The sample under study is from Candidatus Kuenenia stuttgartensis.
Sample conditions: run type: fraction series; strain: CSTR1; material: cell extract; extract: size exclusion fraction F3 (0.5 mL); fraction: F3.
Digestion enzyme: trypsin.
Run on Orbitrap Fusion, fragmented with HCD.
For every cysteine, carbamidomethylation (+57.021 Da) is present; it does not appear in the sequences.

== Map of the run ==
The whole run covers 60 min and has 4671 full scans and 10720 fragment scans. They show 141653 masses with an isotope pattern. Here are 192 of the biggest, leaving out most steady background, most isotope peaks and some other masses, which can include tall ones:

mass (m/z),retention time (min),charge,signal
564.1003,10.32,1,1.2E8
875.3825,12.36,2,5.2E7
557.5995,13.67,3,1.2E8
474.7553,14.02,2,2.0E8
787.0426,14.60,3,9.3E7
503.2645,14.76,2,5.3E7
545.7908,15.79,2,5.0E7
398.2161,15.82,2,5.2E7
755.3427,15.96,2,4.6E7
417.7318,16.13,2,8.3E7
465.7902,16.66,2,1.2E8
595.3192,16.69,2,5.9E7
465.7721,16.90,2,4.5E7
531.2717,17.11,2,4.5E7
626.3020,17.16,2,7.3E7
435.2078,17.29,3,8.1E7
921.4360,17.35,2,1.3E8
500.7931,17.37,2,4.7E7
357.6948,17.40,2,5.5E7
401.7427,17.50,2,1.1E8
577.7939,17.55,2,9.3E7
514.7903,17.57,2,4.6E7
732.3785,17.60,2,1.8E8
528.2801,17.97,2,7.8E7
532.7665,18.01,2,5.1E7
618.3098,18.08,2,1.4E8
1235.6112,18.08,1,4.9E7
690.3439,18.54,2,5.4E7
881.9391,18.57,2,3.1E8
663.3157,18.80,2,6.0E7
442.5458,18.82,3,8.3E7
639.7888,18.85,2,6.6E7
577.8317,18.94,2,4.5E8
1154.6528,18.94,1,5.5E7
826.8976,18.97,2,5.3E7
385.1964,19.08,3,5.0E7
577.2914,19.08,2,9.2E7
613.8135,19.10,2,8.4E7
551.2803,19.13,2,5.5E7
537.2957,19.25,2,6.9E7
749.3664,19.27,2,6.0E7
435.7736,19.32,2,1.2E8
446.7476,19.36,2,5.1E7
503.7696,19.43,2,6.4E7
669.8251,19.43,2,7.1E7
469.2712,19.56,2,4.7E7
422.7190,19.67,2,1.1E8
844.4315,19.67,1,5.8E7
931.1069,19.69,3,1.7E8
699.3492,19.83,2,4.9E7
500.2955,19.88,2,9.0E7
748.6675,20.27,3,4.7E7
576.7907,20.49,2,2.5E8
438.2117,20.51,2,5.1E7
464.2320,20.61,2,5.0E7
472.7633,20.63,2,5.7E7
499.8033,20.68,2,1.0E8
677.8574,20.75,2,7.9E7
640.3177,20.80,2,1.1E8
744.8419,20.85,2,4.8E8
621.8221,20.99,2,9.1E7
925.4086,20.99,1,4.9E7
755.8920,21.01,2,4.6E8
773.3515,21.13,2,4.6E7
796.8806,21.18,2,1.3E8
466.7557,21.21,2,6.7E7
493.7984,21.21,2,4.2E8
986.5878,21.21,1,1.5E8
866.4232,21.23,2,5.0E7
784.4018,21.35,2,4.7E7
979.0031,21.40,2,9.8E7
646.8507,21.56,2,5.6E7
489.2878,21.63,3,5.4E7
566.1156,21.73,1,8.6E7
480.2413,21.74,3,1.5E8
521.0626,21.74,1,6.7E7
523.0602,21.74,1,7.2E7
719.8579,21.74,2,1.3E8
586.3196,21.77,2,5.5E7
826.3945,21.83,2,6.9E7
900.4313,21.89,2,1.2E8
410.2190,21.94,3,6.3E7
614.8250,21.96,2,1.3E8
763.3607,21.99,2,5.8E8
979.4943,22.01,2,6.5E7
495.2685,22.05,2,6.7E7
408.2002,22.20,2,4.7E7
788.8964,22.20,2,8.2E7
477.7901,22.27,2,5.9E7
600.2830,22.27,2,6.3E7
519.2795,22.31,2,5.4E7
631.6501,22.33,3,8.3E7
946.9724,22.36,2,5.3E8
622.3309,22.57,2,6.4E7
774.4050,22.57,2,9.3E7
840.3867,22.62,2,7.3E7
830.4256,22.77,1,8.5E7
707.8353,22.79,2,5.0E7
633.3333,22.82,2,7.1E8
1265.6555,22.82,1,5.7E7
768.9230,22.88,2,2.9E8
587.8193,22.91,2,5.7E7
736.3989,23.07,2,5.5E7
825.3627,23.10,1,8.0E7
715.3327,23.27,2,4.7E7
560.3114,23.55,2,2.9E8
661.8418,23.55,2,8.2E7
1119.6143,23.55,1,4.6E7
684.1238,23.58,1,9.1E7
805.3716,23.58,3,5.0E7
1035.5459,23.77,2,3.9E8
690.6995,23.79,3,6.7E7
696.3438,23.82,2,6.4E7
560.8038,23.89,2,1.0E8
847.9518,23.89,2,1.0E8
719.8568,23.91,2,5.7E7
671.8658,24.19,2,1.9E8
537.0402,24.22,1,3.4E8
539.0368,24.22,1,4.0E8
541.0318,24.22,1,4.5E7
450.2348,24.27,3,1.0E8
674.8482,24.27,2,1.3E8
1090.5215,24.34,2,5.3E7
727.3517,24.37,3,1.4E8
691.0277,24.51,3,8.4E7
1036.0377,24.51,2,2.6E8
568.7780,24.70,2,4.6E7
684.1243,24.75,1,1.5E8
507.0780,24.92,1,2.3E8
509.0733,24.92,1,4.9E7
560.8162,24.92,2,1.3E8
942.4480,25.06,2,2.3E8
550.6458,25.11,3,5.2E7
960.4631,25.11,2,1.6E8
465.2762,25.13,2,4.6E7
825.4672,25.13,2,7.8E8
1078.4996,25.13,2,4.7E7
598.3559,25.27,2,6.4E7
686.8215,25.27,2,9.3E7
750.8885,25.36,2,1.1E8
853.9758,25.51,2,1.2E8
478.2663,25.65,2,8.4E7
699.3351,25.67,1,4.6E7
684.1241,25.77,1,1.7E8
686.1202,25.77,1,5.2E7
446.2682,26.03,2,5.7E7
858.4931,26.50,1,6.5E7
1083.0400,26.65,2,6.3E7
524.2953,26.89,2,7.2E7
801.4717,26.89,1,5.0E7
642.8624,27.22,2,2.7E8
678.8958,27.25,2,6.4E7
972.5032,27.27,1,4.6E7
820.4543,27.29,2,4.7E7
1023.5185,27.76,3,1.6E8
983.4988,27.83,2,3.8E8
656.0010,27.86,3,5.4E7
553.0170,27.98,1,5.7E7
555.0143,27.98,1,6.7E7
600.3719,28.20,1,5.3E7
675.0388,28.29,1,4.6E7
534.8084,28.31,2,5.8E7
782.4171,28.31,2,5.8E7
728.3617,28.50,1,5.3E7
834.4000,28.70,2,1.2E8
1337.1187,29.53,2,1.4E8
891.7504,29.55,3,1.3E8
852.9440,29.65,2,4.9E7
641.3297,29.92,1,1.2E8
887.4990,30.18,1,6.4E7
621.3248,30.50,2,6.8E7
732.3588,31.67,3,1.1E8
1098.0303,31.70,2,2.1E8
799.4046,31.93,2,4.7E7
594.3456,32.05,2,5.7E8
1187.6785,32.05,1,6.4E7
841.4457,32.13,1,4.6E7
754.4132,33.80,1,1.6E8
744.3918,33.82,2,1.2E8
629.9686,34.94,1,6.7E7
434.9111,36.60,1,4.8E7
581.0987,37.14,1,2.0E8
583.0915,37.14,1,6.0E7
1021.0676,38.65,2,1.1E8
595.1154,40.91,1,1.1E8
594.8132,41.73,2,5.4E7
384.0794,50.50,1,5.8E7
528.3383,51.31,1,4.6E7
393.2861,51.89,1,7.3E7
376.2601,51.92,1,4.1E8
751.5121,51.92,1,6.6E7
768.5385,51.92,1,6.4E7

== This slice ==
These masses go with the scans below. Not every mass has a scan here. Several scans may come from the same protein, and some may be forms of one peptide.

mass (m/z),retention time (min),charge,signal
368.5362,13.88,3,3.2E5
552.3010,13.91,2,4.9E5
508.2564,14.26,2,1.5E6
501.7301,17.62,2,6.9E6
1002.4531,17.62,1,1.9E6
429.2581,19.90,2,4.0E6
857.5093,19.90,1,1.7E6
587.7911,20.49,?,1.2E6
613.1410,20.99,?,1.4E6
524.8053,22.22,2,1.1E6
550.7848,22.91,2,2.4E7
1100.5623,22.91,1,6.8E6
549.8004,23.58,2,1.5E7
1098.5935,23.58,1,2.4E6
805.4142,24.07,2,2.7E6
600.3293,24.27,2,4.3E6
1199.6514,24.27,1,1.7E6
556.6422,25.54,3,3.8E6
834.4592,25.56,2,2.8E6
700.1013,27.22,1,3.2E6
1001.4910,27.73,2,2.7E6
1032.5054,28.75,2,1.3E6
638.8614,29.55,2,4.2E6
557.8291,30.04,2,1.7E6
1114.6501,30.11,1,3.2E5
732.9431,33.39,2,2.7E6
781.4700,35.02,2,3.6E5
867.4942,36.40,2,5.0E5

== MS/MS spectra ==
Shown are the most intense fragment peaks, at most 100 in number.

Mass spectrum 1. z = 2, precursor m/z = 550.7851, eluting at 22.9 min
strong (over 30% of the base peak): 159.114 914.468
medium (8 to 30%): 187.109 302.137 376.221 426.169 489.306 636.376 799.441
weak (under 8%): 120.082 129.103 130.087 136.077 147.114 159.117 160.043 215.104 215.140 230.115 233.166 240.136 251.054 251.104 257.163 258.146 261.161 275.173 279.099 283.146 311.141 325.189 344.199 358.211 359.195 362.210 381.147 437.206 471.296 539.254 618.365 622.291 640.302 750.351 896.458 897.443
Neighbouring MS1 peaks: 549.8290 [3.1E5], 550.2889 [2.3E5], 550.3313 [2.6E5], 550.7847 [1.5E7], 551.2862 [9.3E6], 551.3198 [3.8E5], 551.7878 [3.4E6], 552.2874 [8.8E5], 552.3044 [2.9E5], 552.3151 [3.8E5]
Rank 1: SVDYFLTQK [firm]
From: Putative ResB-like c-type cytochrome synthesis protein (resB, A0A6G7GKN6, Kuenenia stuttgartiensis)
Assignments: 120.082 -> imm F | 129.103 -> y1-H2O | 130.087 -> y1-NH3 | 136.077 -> imm Y | 147.114 -> y1 | 159.114 -> a2 | 187.109 -> b2 | 215.104 -> int(VD) | 215.140 -> int(LT) | 230.115 -> int(TQ) | 233.166 -> int(FL-CO) | 251.104 -> int(DY-CO) | 257.163 -> y2-H2O | 258.146 -> y2-NH3 | 261.161 -> int(FL) | 275.173 -> y2 | 279.099 -> int(DY) | 283.146 -> int(YF-CO) | 302.137 -> b3 | 311.141 -> int(YF) | 344.199 -> int(FLT-H2O) | 358.211 -> y3-H2O | 359.195 -> y3-NH3 | 362.210 -> int(FLT) | 376.221 -> y3 | 426.169 -> int(DYF) | 471.296 -> y4-H2O | 489.306 -> y4 | 539.254 -> int(DYFL) | 618.365 -> y5-H2O | 636.376 -> y5 | 799.441 -> y6 | 896.458 -> y7-H2O | 897.443 -> y7-NH3 | 914.468 -> y7

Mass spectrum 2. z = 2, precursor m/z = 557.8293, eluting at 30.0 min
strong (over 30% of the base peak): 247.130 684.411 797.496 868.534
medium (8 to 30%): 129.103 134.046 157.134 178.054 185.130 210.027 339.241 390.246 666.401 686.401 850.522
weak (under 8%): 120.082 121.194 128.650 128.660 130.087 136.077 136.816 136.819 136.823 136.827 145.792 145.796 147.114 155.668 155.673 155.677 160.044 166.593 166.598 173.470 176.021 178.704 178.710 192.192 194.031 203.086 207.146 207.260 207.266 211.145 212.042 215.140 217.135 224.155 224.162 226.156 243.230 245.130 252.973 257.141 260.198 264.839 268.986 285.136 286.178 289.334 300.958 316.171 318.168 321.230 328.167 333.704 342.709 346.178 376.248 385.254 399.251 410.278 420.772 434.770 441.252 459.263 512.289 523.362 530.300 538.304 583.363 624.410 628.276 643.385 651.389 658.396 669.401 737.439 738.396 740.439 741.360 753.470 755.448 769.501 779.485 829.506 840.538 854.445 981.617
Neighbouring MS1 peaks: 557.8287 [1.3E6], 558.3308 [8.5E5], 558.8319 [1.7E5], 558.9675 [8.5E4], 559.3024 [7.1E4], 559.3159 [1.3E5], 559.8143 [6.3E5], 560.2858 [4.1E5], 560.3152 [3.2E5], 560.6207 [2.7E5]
Rank 1: KPLPFTIALD [firm]
From: Putative ResB-like c-type cytochrome synthesis protein (resB, A0A6G7GKN6, Kuenenia stuttgartiensis)
Assignments: 120.082 -> imm F | 134.046 -> y1 | 157.134 -> int(IA-CO) | 185.130 -> int(IA) | 211.145 -> int(PL) | 215.140 -> int(TI) | 217.135 -> int(PF-CO) | 226.156 -> b2 | 245.130 -> int(PF) | 247.130 -> y2 | 286.178 -> int(TIA) | 318.168 -> y3 | 321.230 -> b3-H2O | 328.167 -> int(PFT-H2O) | 333.704 -> b6-H2O^2 | 339.241 -> b3 | 342.709 -> b6^2 | 346.178 -> int(PFT) | 390.246 -> b7-H2O^2 | 399.251 -> b7^2 | 434.770 -> b8^2 | 459.263 -> int(LPFT) | 530.300 -> int(PFTIA) | 583.363 -> b5 | 643.385 -> int(PFTIAL) | 666.401 -> b6-H2O | 669.401 -> int(PLPFTI) | 684.411 -> b6 | 769.501 -> a7 | 779.485 -> b7-H2O | 797.496 -> b7 | 840.538 -> a8 | 850.522 -> b8-H2O | 868.534 -> b8 | 981.617 -> b9

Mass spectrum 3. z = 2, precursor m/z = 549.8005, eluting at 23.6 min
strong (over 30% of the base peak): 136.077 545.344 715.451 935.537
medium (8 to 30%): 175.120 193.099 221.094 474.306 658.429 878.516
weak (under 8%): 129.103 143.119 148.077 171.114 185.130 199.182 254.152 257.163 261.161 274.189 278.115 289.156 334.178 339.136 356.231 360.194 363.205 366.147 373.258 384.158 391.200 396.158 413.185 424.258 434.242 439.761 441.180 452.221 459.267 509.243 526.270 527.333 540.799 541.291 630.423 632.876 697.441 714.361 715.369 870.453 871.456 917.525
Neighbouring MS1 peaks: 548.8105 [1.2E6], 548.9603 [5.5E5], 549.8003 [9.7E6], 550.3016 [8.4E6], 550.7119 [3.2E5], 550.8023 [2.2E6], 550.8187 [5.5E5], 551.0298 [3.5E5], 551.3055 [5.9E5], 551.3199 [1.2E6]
Rank 1: YGYGLATVVR [firm]
From: Putative ResB-like c-type cytochrome synthesis protein (resB, A0A6G7GKN6, Kuenenia stuttgartiensis)
Assignments: 136.077 -> imm Y | 143.119 -> int(GL-CO) | 171.114 -> int(GL) | 175.120 -> y1 | 185.130 -> int(LA) | 193.099 -> a2 | 221.094 -> b2 | 257.163 -> y2-NH3 | 274.189 -> y2 | 278.115 -> int(GYG) | 334.178 -> int(YGL) | 356.231 -> y3-NH3 | 366.147 -> b3-H2O | 373.258 -> y3 | 384.158 -> b3 | 391.200 -> int(GYGL) | 413.185 -> a4 | 439.761 -> y8^2 | 441.180 -> b4 | 459.267 -> y9-H2O^2 | 474.306 -> y4 | 527.333 -> y5-H2O | 540.799 -> parent-H2O^2 | 541.291 -> parent-NH3^2 | 545.344 -> y5 | 658.429 -> y6 | 697.441 -> y7-H2O | 715.451 -> y7 | 878.516 -> y8 | 917.525 -> y9-H2O | 935.537 -> y9

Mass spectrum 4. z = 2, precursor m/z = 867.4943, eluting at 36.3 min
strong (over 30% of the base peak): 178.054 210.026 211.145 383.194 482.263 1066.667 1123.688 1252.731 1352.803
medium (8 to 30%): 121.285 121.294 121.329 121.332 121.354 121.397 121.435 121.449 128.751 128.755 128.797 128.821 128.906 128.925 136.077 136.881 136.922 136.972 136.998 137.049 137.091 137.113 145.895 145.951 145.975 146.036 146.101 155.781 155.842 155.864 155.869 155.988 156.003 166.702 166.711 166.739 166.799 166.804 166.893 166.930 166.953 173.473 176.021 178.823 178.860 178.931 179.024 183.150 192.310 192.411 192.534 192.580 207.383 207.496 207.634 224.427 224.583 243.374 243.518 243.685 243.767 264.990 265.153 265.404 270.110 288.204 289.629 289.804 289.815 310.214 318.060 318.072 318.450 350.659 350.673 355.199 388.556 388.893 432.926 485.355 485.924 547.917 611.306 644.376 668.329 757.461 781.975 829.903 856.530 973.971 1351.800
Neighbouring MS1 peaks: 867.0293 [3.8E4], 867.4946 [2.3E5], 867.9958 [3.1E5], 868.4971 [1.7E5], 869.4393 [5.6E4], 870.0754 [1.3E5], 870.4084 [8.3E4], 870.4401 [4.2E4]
Rank 1: GDPLVEGPLVLQDILR [firm]
From: DNA-directed RNA polymerase subunit beta' (rpoC, Q1Q127, Kuenenia stuttgartiensis)
Assignments: 270.110 -> b3 | 288.204 -> y2 | 310.214 -> int(PLV) | 355.199 -> a4 | 383.194 -> b4 | 482.263 -> b5 | 611.306 -> b6 | 644.376 -> y5 | 668.329 -> b7 | 757.461 -> y6 | 856.530 -> y7 | 1066.667 -> y9 | 1123.688 -> y10 | 1252.731 -> y11 | 1351.800 -> y12 | 1352.803 -> y12 13C

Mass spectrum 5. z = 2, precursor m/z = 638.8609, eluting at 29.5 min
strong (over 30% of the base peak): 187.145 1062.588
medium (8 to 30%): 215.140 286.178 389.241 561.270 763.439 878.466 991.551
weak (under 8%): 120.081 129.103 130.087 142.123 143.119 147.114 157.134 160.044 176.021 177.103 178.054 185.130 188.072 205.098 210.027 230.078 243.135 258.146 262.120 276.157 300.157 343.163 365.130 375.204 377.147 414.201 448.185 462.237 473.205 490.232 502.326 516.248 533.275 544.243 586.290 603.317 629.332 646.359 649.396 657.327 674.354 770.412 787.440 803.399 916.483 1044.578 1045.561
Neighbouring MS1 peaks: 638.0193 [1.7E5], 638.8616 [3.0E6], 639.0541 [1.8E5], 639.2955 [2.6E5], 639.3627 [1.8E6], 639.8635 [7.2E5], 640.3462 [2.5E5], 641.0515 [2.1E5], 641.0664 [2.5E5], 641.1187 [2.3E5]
Rank 1: TIALDNFILEK [firm]
From: Putative ResB-like c-type cytochrome synthesis protein (resB, A0A6G7GKN6, Kuenenia stuttgartiensis)
Assignments: 120.081 -> imm F | 129.103 -> y1-H2O | 130.087 -> y1-NH3 | 147.114 -> y1 | 157.134 -> int(IA-CO) | 185.130 -> int(IA) | 187.145 -> a2 | 215.140 -> b2 | 230.078 -> int(DN) | 243.135 -> int(LE) | 258.146 -> y2-H2O | 262.120 -> int(NF) | 276.157 -> y2 | 286.178 -> b3 | 300.157 -> int(ALD) | 343.163 -> int(LDN) | 375.204 -> int(NFI) | 377.147 -> int(DNF) | 389.241 -> y3 | 414.201 -> int(ALDN) | 490.232 -> int(LDNF) | 502.326 -> y4 | 649.396 -> y5 | 763.439 -> y6 | 878.466 -> y7 | 991.551 -> y8 | 1044.578 -> y9-H2O | 1045.561 -> y9-NH3 | 1062.588 -> y9

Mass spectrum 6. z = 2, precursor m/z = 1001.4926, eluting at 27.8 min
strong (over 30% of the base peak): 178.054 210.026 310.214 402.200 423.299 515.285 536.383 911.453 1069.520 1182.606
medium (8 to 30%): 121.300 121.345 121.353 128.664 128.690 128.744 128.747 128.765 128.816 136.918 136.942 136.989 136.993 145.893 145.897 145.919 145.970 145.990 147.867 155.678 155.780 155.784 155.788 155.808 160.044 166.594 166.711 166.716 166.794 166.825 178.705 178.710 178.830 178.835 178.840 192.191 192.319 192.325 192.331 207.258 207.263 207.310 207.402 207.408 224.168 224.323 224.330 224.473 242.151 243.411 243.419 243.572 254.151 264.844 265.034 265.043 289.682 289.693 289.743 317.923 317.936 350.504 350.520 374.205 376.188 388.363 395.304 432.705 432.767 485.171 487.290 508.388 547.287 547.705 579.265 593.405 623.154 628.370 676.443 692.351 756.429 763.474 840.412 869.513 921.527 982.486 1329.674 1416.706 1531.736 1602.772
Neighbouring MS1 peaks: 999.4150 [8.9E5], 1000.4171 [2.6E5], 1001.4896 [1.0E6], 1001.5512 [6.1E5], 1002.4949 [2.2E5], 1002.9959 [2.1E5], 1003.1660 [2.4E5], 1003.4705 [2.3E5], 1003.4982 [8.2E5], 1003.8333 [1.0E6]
Rank 1: ASLQADSFISAASFQETTK [firm]
From: DNA-directed RNA polymerase subunit beta' (rpoC, Q1Q127, Kuenenia stuttgartiensis)
Assignments: 254.151 -> b3-H2O | 840.412 -> y7 | 911.453 -> y8 | 982.486 -> y9 | 1069.520 -> y10 | 1182.606 -> y11 | 1329.674 -> y12 | 1416.706 -> y13 | 1531.736 -> y14 | 1602.772 -> y15

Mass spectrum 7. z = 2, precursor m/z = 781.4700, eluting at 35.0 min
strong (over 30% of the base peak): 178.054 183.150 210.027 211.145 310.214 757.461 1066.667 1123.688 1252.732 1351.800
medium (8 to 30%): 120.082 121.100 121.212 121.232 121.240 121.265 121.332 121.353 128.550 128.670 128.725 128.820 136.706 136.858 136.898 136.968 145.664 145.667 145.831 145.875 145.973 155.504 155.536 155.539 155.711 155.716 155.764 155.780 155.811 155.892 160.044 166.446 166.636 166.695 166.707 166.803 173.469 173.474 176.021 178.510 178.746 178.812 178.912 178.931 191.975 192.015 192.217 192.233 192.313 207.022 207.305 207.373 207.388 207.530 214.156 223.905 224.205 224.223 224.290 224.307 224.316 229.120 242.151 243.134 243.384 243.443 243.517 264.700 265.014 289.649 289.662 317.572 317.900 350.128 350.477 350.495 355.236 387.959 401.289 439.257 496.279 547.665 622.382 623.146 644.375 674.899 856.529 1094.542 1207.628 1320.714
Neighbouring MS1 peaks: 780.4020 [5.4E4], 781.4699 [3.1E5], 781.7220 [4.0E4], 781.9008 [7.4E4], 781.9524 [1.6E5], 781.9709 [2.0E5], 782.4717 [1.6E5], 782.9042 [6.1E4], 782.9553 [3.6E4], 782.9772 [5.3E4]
Against scan 4, the neutral mass is about 172.05 Da lighter. The peaks in common include that scan's y5, y6, y7, y9, y10, y11 and y12. Moved by the same mass: scan 4's b4 to 211.145 (b2 here), b5 to 310.214 (b3 here), b6 to 439.257 (b4 here), b7 to 496.279 (b5 here).
Rank 1: PLVEGPLVLQDILR [firm]
From: DNA-directed RNA polymerase subunit beta' (rpoC, Q1Q127, Kuenenia stuttgartiensis)
Assignments: 183.150 -> a2 | 211.145 -> b2 | 310.214 -> b3 | 401.289 -> y3 | 439.257 -> b4 | 496.279 -> b5 | 644.375 -> y5 | 757.461 -> y6 | 856.529 -> y7 | 1066.667 -> y9 | 1123.688 -> y10 | 1252.732 -> y11 | 1351.800 -> y12

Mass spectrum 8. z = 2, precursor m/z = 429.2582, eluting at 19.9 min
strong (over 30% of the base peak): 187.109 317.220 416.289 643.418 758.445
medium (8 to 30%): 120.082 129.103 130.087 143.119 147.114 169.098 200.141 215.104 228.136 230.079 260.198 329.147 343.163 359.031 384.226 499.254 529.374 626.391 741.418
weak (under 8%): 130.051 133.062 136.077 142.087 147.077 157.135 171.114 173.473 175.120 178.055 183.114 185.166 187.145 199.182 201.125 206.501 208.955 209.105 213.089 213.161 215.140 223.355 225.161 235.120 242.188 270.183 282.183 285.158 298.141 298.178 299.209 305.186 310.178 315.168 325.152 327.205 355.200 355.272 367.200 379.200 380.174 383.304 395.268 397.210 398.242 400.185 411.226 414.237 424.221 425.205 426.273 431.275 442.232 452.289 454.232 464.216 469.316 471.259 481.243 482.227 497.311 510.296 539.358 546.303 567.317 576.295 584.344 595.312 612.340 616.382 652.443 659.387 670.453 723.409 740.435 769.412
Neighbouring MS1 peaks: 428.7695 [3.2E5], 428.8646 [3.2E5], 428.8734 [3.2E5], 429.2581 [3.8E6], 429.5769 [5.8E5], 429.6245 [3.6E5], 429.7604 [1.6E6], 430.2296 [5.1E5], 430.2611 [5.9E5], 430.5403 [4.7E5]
Rank 1: VDNLVGLK [firm]
From: DNA-directed RNA polymerase subunit beta' (rpoC, Q1Q127, Kuenenia stuttgartiensis)
Assignments: 129.103 -> y1-H2O | 130.087 -> y1-NH3 | 143.119 -> int(GL-CO) | 147.114 -> y1 | 171.114 -> int(GL) | 185.166 -> int(LV-CO) | 187.109 -> a2 | 200.141 -> int(NL-CO) | 213.161 -> int(LV) | 215.104 -> b2 | 228.136 -> int(NL) | 230.079 -> int(DN) | 242.188 -> y2-H2O | 260.198 -> y2 | 270.183 -> int(LVG) | 299.209 -> y3-H2O | 317.220 -> y3 | 327.205 -> int(NLV) | 329.147 -> b3 | 343.163 -> int(DNL) | 384.226 -> int(NLVG) | 414.237 -> a4 | 416.289 -> y4 | 424.221 -> b4-H2O | 425.205 -> b4-NH3 | 442.232 -> b4 | 529.374 -> y5 | 626.391 -> y6-NH3 | 643.418 -> y6 | 740.435 -> y7-H2O | 741.418 -> y7-NH3 | 758.445 -> y7

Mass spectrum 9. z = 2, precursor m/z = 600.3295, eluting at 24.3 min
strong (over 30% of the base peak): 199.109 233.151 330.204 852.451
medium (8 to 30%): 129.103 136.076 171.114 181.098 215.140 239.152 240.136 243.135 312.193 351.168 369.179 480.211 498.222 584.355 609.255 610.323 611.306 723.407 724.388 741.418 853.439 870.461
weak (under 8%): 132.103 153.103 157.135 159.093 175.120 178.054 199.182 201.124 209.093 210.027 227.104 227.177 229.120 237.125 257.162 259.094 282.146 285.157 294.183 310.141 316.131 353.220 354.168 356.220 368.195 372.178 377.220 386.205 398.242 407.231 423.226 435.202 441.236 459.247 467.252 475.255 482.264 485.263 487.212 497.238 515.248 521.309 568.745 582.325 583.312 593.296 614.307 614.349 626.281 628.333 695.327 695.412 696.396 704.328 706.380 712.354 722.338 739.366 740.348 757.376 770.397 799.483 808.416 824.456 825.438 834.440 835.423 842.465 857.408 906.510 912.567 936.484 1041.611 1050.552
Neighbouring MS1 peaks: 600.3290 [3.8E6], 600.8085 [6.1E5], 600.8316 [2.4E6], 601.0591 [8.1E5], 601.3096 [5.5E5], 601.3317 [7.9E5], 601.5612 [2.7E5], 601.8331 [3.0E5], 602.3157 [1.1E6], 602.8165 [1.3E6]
Rank 1: QKEELLEPTL [firm]
From: DNA-directed RNA polymerase subunit beta' (rpoC, Q1Q127, Kuenenia stuttgartiensis)
Assignments: 132.103 -> y1 | 171.114 -> int(PT-CO) | 181.098 -> int(PT-H2O) | 199.109 -> int(PT) | 199.182 -> int(LL-CO) | 209.093 -> int(EP-H2O) | 215.140 -> y2-H2O | 227.104 -> int(EP) | 227.177 -> int(LL) | 233.151 -> y2 | 239.152 -> b2-H2O | 240.136 -> b2-NH3 | 243.135 -> int(EL) | 257.162 -> b2 | 259.094 -> int(EE) | 312.193 -> y3-H2O | 330.204 -> y3 | 354.168 -> int(EEL-H2O) | 356.220 -> int(ELL) | 368.195 -> b3-H2O | 369.179 -> b3-NH3 | 372.178 -> int(EEL) | 386.205 -> b3 | 441.236 -> y4-H2O | 459.247 -> y4 | 475.255 -> b8-H2O^2 | 485.263 -> int(EELL) | 497.238 -> b4-H2O | 498.222 -> b4-NH3 | 515.248 -> b4 | 610.323 -> b5-H2O | 611.306 -> b5-NH3 | 628.333 -> b5 | 723.407 -> b6-H2O | 724.388 -> b6-NH3 | 741.418 -> b6 | 842.465 -> a7 | 852.451 -> b7-H2O | 853.439 -> b7-NH3 | 870.461 -> b7 | 1050.552 -> b9-H2O

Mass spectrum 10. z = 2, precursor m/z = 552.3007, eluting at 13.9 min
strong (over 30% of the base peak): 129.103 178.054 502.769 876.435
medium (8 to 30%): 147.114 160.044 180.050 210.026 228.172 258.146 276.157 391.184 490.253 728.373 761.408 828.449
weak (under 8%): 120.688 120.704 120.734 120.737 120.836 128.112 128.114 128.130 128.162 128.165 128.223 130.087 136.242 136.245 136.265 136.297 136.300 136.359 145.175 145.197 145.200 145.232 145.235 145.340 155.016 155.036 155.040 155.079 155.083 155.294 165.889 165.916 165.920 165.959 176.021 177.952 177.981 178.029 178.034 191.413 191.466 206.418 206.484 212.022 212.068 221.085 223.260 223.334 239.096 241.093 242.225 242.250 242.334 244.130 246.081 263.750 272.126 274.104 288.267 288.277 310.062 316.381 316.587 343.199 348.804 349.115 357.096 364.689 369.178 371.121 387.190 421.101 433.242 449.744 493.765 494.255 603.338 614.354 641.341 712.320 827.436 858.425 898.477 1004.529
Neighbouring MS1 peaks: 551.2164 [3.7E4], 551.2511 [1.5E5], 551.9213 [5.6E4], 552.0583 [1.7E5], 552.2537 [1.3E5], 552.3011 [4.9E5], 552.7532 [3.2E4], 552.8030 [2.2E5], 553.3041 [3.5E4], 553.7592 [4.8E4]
Rank 1: VKN(deam)GTIVDEK [firm]
From: Putative ResB-like c-type cytochrome synthesis protein (resB, A0A6G7GKN6, Kuenenia stuttgartiensis)
Assignments: 129.103 -> y1-H2O | 130.087 -> y1-NH3 | 147.114 -> y1 | 228.172 -> b2 | 258.146 -> y2-H2O | 274.104 -> int(N(deam)GT) | 276.157 -> y2 | 343.199 -> b3 | 387.190 -> int(N(deam)GTI) | 391.184 -> y3 | 490.253 -> y4 | 493.765 -> y9-H2O^2 | 494.255 -> y9-NH3^2 | 502.769 -> y9^2 | 603.338 -> y5 | 614.354 -> b6 | 761.408 -> y7 | 828.449 -> b8 | 858.425 -> y8-H2O | 876.435 -> y8 | 1004.529 -> y9

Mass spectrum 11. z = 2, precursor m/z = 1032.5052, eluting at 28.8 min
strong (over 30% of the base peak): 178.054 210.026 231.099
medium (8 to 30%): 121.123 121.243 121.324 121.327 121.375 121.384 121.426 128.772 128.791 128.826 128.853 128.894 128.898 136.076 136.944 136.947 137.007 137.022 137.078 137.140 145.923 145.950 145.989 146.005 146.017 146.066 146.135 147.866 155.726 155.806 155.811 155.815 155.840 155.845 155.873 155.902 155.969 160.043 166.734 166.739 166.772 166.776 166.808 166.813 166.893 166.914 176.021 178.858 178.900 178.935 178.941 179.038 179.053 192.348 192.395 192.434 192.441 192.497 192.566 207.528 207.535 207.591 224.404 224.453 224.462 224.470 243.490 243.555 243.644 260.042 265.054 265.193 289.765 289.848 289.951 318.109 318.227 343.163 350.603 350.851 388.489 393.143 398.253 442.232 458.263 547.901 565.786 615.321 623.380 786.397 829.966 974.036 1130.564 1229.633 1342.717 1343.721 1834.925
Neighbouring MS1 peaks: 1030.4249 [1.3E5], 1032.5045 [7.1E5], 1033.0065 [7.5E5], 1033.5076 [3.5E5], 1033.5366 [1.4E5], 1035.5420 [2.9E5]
Rank 1: QRIPGSDYNVVINDYVPD [tentative]
From: Putative ResB-like c-type cytochrome synthesis protein (resB, A0A6G7GKN6, Kuenenia stuttgartiensis), if the peptide is right
Assignments: 136.076 -> imm Y | 231.099 -> y2 | 398.253 -> b3 | 565.786 -> b10^2 | 615.321 -> b11^2 | 786.397 -> b14^2 | 1130.564 -> b10 | 1229.633 -> b11 | 1342.717 -> b12 | 1343.721 -> b12 13C

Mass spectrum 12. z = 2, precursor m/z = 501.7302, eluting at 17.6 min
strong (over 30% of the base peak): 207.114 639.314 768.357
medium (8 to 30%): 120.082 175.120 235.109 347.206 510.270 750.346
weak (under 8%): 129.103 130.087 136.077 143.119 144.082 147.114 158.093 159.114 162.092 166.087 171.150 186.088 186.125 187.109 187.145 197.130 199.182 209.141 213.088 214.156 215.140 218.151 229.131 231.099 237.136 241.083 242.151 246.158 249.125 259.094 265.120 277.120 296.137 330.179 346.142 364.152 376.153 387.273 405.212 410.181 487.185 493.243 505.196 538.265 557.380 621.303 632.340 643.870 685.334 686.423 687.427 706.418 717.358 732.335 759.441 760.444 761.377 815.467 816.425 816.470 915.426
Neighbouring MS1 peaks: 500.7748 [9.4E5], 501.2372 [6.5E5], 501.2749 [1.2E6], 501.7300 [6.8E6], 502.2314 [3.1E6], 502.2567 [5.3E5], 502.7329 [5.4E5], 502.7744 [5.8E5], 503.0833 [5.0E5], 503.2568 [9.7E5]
Rank 1: SFEEYTAR [firm]
From: Putative ResB-like c-type cytochrome synthesis protein (resB, A0A6G7GKN6, Kuenenia stuttgartiensis)
Assignments: 120.082 -> imm F | 136.077 -> imm Y | 158.093 -> y1-NH3 | 175.120 -> y1 | 207.114 -> a2 | 229.131 -> y2-NH3 | 231.099 -> int(EE-CO) | 235.109 -> b2 | 241.083 -> int(EE-H2O) | 246.158 -> y2 | 249.125 -> int(FE-CO) | 259.094 -> int(EE) | 265.120 -> int(YT) | 277.120 -> int(FE) | 330.179 -> y3-NH3 | 346.142 -> b3-H2O | 347.206 -> y3 | 364.152 -> b3 | 493.243 -> y4-NH3 | 510.270 -> y4 | 621.303 -> y5-H2O | 639.314 -> y5 | 750.346 -> y6-H2O | 768.357 -> y6 | 915.426 -> y7

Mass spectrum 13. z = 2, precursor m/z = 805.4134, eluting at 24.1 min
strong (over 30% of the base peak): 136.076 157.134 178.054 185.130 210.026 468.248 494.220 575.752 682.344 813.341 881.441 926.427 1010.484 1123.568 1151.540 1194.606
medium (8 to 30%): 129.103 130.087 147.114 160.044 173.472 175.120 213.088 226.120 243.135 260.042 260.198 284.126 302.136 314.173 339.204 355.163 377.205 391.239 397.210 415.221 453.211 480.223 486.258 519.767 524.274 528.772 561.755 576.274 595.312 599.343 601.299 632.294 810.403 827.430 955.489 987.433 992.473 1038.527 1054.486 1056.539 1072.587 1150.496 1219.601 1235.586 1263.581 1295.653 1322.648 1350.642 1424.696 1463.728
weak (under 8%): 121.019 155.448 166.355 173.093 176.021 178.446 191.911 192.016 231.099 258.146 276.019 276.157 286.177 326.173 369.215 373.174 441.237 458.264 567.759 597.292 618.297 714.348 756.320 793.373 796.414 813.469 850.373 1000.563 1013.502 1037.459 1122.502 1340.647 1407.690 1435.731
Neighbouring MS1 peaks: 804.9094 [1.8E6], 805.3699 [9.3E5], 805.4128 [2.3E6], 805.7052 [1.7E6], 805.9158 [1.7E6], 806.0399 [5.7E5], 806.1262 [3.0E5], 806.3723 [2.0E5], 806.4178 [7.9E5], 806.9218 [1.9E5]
Rank 1: IRGEEELQTYMLK [good]
From: DNA-directed RNA polymerase subunit beta' (rpoC, Q1Q127, Kuenenia stuttgartiensis)
Assignments: 129.103 -> y1-H2O | 130.087 -> y1-NH3 | 136.076 -> imm Y | 147.114 -> y1 | 260.198 -> y2 | 391.239 -> y3 | 519.767 -> b9-H2O^2 | 528.772 -> b9^2 | 601.299 -> b10-H2O^2 | 714.348 -> b6 | 796.414 -> parent-H2O^2 | 810.403 -> b7-NH3 | 827.430 -> b7 | 955.489 -> b8 | 1038.527 -> b9-H2O | 1056.539 -> b9 | 1219.601 -> b10 | 1322.648 -> y11-H2O | 1340.647 -> y11 | 1350.642 -> b11 | 1435.731 -> a12 | 1463.728 -> b12
Likely co-fragmented peptide: AIETALEAQSAFTEK [z=2] - 185.130 -> b2 | 276.157 -> y2 | 314.173 -> b3 | 377.205 -> y3 | 415.221 -> b4 | 486.258 -> b5 | 524.274 -> y4 | 595.312 -> y5 | 599.343 -> b6 | 682.344 -> y6 | 881.441 -> y8 | 1010.484 -> y9 | 1123.568 -> y10 | 1194.606 -> y11 | 1295.653 -> y12 | 1424.696 -> y13

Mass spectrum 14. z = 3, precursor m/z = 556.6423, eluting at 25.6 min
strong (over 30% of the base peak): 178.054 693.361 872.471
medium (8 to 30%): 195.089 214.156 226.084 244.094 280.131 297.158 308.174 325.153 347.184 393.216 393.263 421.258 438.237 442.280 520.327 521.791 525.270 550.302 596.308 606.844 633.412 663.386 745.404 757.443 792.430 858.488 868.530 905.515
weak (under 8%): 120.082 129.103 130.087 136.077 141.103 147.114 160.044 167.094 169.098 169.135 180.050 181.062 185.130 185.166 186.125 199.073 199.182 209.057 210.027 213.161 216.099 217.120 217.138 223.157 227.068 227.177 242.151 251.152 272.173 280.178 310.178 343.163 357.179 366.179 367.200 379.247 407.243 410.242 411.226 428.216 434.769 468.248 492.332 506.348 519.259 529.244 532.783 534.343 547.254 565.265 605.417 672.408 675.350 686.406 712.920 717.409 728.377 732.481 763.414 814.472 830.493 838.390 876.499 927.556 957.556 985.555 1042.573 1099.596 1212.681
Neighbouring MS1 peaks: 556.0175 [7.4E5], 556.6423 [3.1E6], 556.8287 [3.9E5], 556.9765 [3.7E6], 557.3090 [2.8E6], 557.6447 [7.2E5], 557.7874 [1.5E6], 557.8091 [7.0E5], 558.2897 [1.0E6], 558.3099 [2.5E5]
Rank 1: ENVILGHLVPAGTGYK [firm]
From: DNA-directed RNA polymerase subunit beta' (rpoC, Q1Q127, Kuenenia stuttgartiensis)
Assignments: 129.103 -> y1-H2O | 130.087 -> y1-NH3 | 136.077 -> imm Y | 141.103 -> int(PA-CO) | 147.114 -> y1 | 167.094 -> int(GH-CO) | 169.098 -> int(PA) | 185.166 -> int(VI-CO) | 195.089 -> int(GH) | 199.182 -> int(IL-CO) | 213.161 -> int(VI) | 216.099 -> a2 | 223.157 -> int(HL-CO) | 226.084 -> b2-H2O | 227.068 -> b2-NH3 | 227.177 -> int(IL) | 244.094 -> b2 | 251.152 -> int(HL) | 308.174 -> int(LGH) | 310.178 -> y2 | 325.153 -> b3-H2O | 343.163 -> b3 | 347.184 -> y7^2 | 367.200 -> y3 | 407.243 -> int(GHLV) | 421.258 -> int(ILGH) | 438.237 -> b4-H2O | 468.248 -> y4 | 521.791 -> y10^2 | 525.270 -> y5 | 547.254 -> int(PAGTGY) | 550.302 -> y11^2 | 596.308 -> y6 | 606.844 -> y12^2 | 663.386 -> y13^2 | 675.350 -> y7-H2O | 693.361 -> y7 | 712.920 -> y14^2 | 745.404 -> b7-H2O | 763.414 -> b7 | 792.430 -> y8 | 858.488 -> b8-H2O | 876.499 -> b8 | 905.515 -> y9 | 957.556 -> b9-H2O | 1042.573 -> y10 | 1099.596 -> y11 | 1212.681 -> y12

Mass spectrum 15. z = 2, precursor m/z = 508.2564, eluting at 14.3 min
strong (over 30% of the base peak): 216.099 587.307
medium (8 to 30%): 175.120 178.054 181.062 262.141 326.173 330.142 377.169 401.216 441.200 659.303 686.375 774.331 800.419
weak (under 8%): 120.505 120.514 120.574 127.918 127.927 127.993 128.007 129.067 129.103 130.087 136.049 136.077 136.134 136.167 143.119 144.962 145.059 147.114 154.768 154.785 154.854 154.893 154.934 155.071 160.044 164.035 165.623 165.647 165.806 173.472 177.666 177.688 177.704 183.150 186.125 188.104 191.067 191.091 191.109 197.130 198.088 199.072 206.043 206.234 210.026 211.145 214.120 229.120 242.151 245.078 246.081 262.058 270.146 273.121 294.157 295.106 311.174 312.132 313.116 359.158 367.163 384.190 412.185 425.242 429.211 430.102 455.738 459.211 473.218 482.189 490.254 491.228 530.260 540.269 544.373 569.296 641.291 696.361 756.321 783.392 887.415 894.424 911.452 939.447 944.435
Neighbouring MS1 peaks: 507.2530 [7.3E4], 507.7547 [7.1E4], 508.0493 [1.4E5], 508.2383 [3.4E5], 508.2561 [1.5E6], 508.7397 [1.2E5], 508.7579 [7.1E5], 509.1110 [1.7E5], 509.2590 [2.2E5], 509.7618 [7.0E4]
Rank 1: SQNVPIDDK [firm]
From: DNA-directed RNA polymerase subunit beta' (rpoC, Q1Q127, Kuenenia stuttgartiensis)
Assignments: 129.103 -> y1-H2O | 130.087 -> y1-NH3 | 147.114 -> y1 | 183.150 -> int(PI-CO) | 186.125 -> int(NV-CO) | 188.104 -> a2 | 197.130 -> int(VP) | 198.088 -> b2-H2O | 199.072 -> b2-NH3 | 211.145 -> int(PI) | 214.120 -> int(NV) | 216.099 -> b2 | 229.120 -> int(ID) | 262.141 -> y2 | 294.157 -> y5^2 | 311.174 -> int(NVP) | 312.132 -> b3-H2O | 313.116 -> b3-NH3 | 326.173 -> int(PID) | 330.142 -> b3 | 359.158 -> y3-H2O | 377.169 -> y3 | 401.216 -> a4 | 412.185 -> b4-NH3 | 425.242 -> int(VPID) | 429.211 -> b4 | 441.200 -> int(PIDD) | 455.738 -> y8-H2O^2 | 490.254 -> y4 | 569.296 -> y5-H2O | 587.307 -> y5 | 686.375 -> y6 | 783.392 -> y7-NH3 | 800.419 -> y7 | 911.452 -> y8-NH3

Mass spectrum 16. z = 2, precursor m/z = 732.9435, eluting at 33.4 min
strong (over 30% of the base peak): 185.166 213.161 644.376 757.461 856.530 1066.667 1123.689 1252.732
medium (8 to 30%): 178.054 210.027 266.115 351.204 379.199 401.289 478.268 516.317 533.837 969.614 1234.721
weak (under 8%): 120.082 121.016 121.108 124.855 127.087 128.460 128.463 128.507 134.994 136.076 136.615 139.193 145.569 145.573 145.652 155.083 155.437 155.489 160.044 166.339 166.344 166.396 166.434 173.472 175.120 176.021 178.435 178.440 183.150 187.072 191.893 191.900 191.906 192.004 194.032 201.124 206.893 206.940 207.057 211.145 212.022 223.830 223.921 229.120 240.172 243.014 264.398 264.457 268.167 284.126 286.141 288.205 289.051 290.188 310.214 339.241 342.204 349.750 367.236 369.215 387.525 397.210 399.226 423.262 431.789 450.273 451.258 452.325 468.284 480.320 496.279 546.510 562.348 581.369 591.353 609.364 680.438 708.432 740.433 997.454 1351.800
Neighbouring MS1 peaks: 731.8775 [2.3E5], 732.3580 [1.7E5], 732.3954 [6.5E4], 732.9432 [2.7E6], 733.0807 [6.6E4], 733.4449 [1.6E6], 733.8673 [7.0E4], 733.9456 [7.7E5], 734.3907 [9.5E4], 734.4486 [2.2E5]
Compared with scan 7, the neutral mass is about 97.05 Da lighter. The peaks in common include scan 7's y3, y5, y6, y7, y9, y10, y11 and y12. Moved by the same mass: that scan's b3 to 213.161 (b2 here), b4 to 342.204 (b3 here), b5 to 399.226 (b4 here).
Rank 1: LVEGPLVLQDILR [firm]
From: DNA-directed RNA polymerase subunit beta' (rpoC, Q1Q127, Kuenenia stuttgartiensis)
Assignments: 127.087 -> int(GP-CO) | 155.083 -> int(GP) | 175.120 -> y1 | 183.150 -> int(PL-CO) | 185.166 -> a2 | 187.072 -> int(EG) | 201.124 -> int(VE-CO) | 211.145 -> int(PL) | 213.161 -> b2 | 229.120 -> int(VE) | 266.115 -> int(EGP-H2O) | 268.167 -> int(GPL) | 284.126 -> int(EGP) | 286.141 -> int(VEG) | 288.205 -> y2 | 310.214 -> int(PLV) | 342.204 -> b3 | 367.236 -> int(GPLV) | 397.210 -> int(EGPL) | 399.226 -> b4 | 401.289 -> y3 | 468.284 -> a5 | 478.268 -> b5-H2O | 496.279 -> b5 | 516.317 -> y4 | 533.837 -> y9^2 | 562.348 -> y10^2 | 581.369 -> a6 | 591.353 -> b6-H2O | 609.364 -> b6 | 644.376 -> y5 | 680.438 -> a7 | 708.432 -> b7 | 740.433 -> y6-NH3 | 757.461 -> y6 | 856.530 -> y7 | 969.614 -> y8 | 1066.667 -> y9 | 1123.689 -> y10 | 1234.721 -> y11-H2O | 1252.732 -> y11 | 1351.800 -> y12

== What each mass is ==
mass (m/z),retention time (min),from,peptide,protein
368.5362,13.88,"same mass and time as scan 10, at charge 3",VKN(deam)GTIVDEK,resB
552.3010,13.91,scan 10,VKN(deam)GTIVDEK,resB
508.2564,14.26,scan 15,SQNVPIDDK,rpoC
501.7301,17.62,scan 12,SFEEYTAR,resB
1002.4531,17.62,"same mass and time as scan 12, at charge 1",SFEEYTAR,resB
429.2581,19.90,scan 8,VDNLVGLK,rpoC
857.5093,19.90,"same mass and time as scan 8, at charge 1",VDNLVGLK,rpoC
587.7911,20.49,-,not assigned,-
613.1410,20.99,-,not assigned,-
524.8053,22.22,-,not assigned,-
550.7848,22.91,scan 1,SVDYFLTQK,resB
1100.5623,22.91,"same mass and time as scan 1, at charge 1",SVDYFLTQK,resB
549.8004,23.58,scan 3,YGYGLATVVR,resB
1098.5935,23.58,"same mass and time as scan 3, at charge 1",YGYGLATVVR,resB
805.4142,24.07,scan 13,IRGEEELQTYMLK,rpoC
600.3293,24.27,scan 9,QKEELLEPTL,rpoC
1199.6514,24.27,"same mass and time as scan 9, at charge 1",QKEELLEPTL,rpoC
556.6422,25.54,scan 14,ENVILGHLVPAGTGYK,rpoC
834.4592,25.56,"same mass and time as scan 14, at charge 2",ENVILGHLVPAGTGYK,rpoC
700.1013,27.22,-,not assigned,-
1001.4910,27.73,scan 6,ASLQADSFISAASFQETTK,rpoC
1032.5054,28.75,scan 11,QRIPGSDYNVVINDYVPD (uncertain),"resB, if the peptide is right"
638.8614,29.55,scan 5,TIALDNFILEK,resB
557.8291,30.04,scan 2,KPLPFTIALD,resB
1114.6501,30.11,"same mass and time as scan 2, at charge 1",KPLPFTIALD,resB
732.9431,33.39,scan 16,LVEGPLVLQDILR,rpoC
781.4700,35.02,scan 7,PLVEGPLVLQDILR,rpoC
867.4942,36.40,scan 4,GDPLVEGPLVLQDILR,rpoC

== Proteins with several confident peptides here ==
- Scans 1, 2, 3, 5, 10 and 12: 6 peptides of Putative ResB-like c-type cytochrome synthesis protein (resB, A0A6G7GKN6, Kuenenia stuttgartiensis). These scans cover residues 11-20, 70-87, 161-169 and 181-196 of its 629 residues. Scan 11 may belong here too.
- Scans 4, 6, 7, 8, 9, 13, 14, 15 and 16: 9 peptides of DNA-directed RNA polymerase subunit beta' (rpoC, Q1Q127, Kuenenia stuttgartiensis). These scans cover residues 1182-1210, 1218-1226, 1287-1305, 1316-1339 and 1360-1369 of its 1369 residues.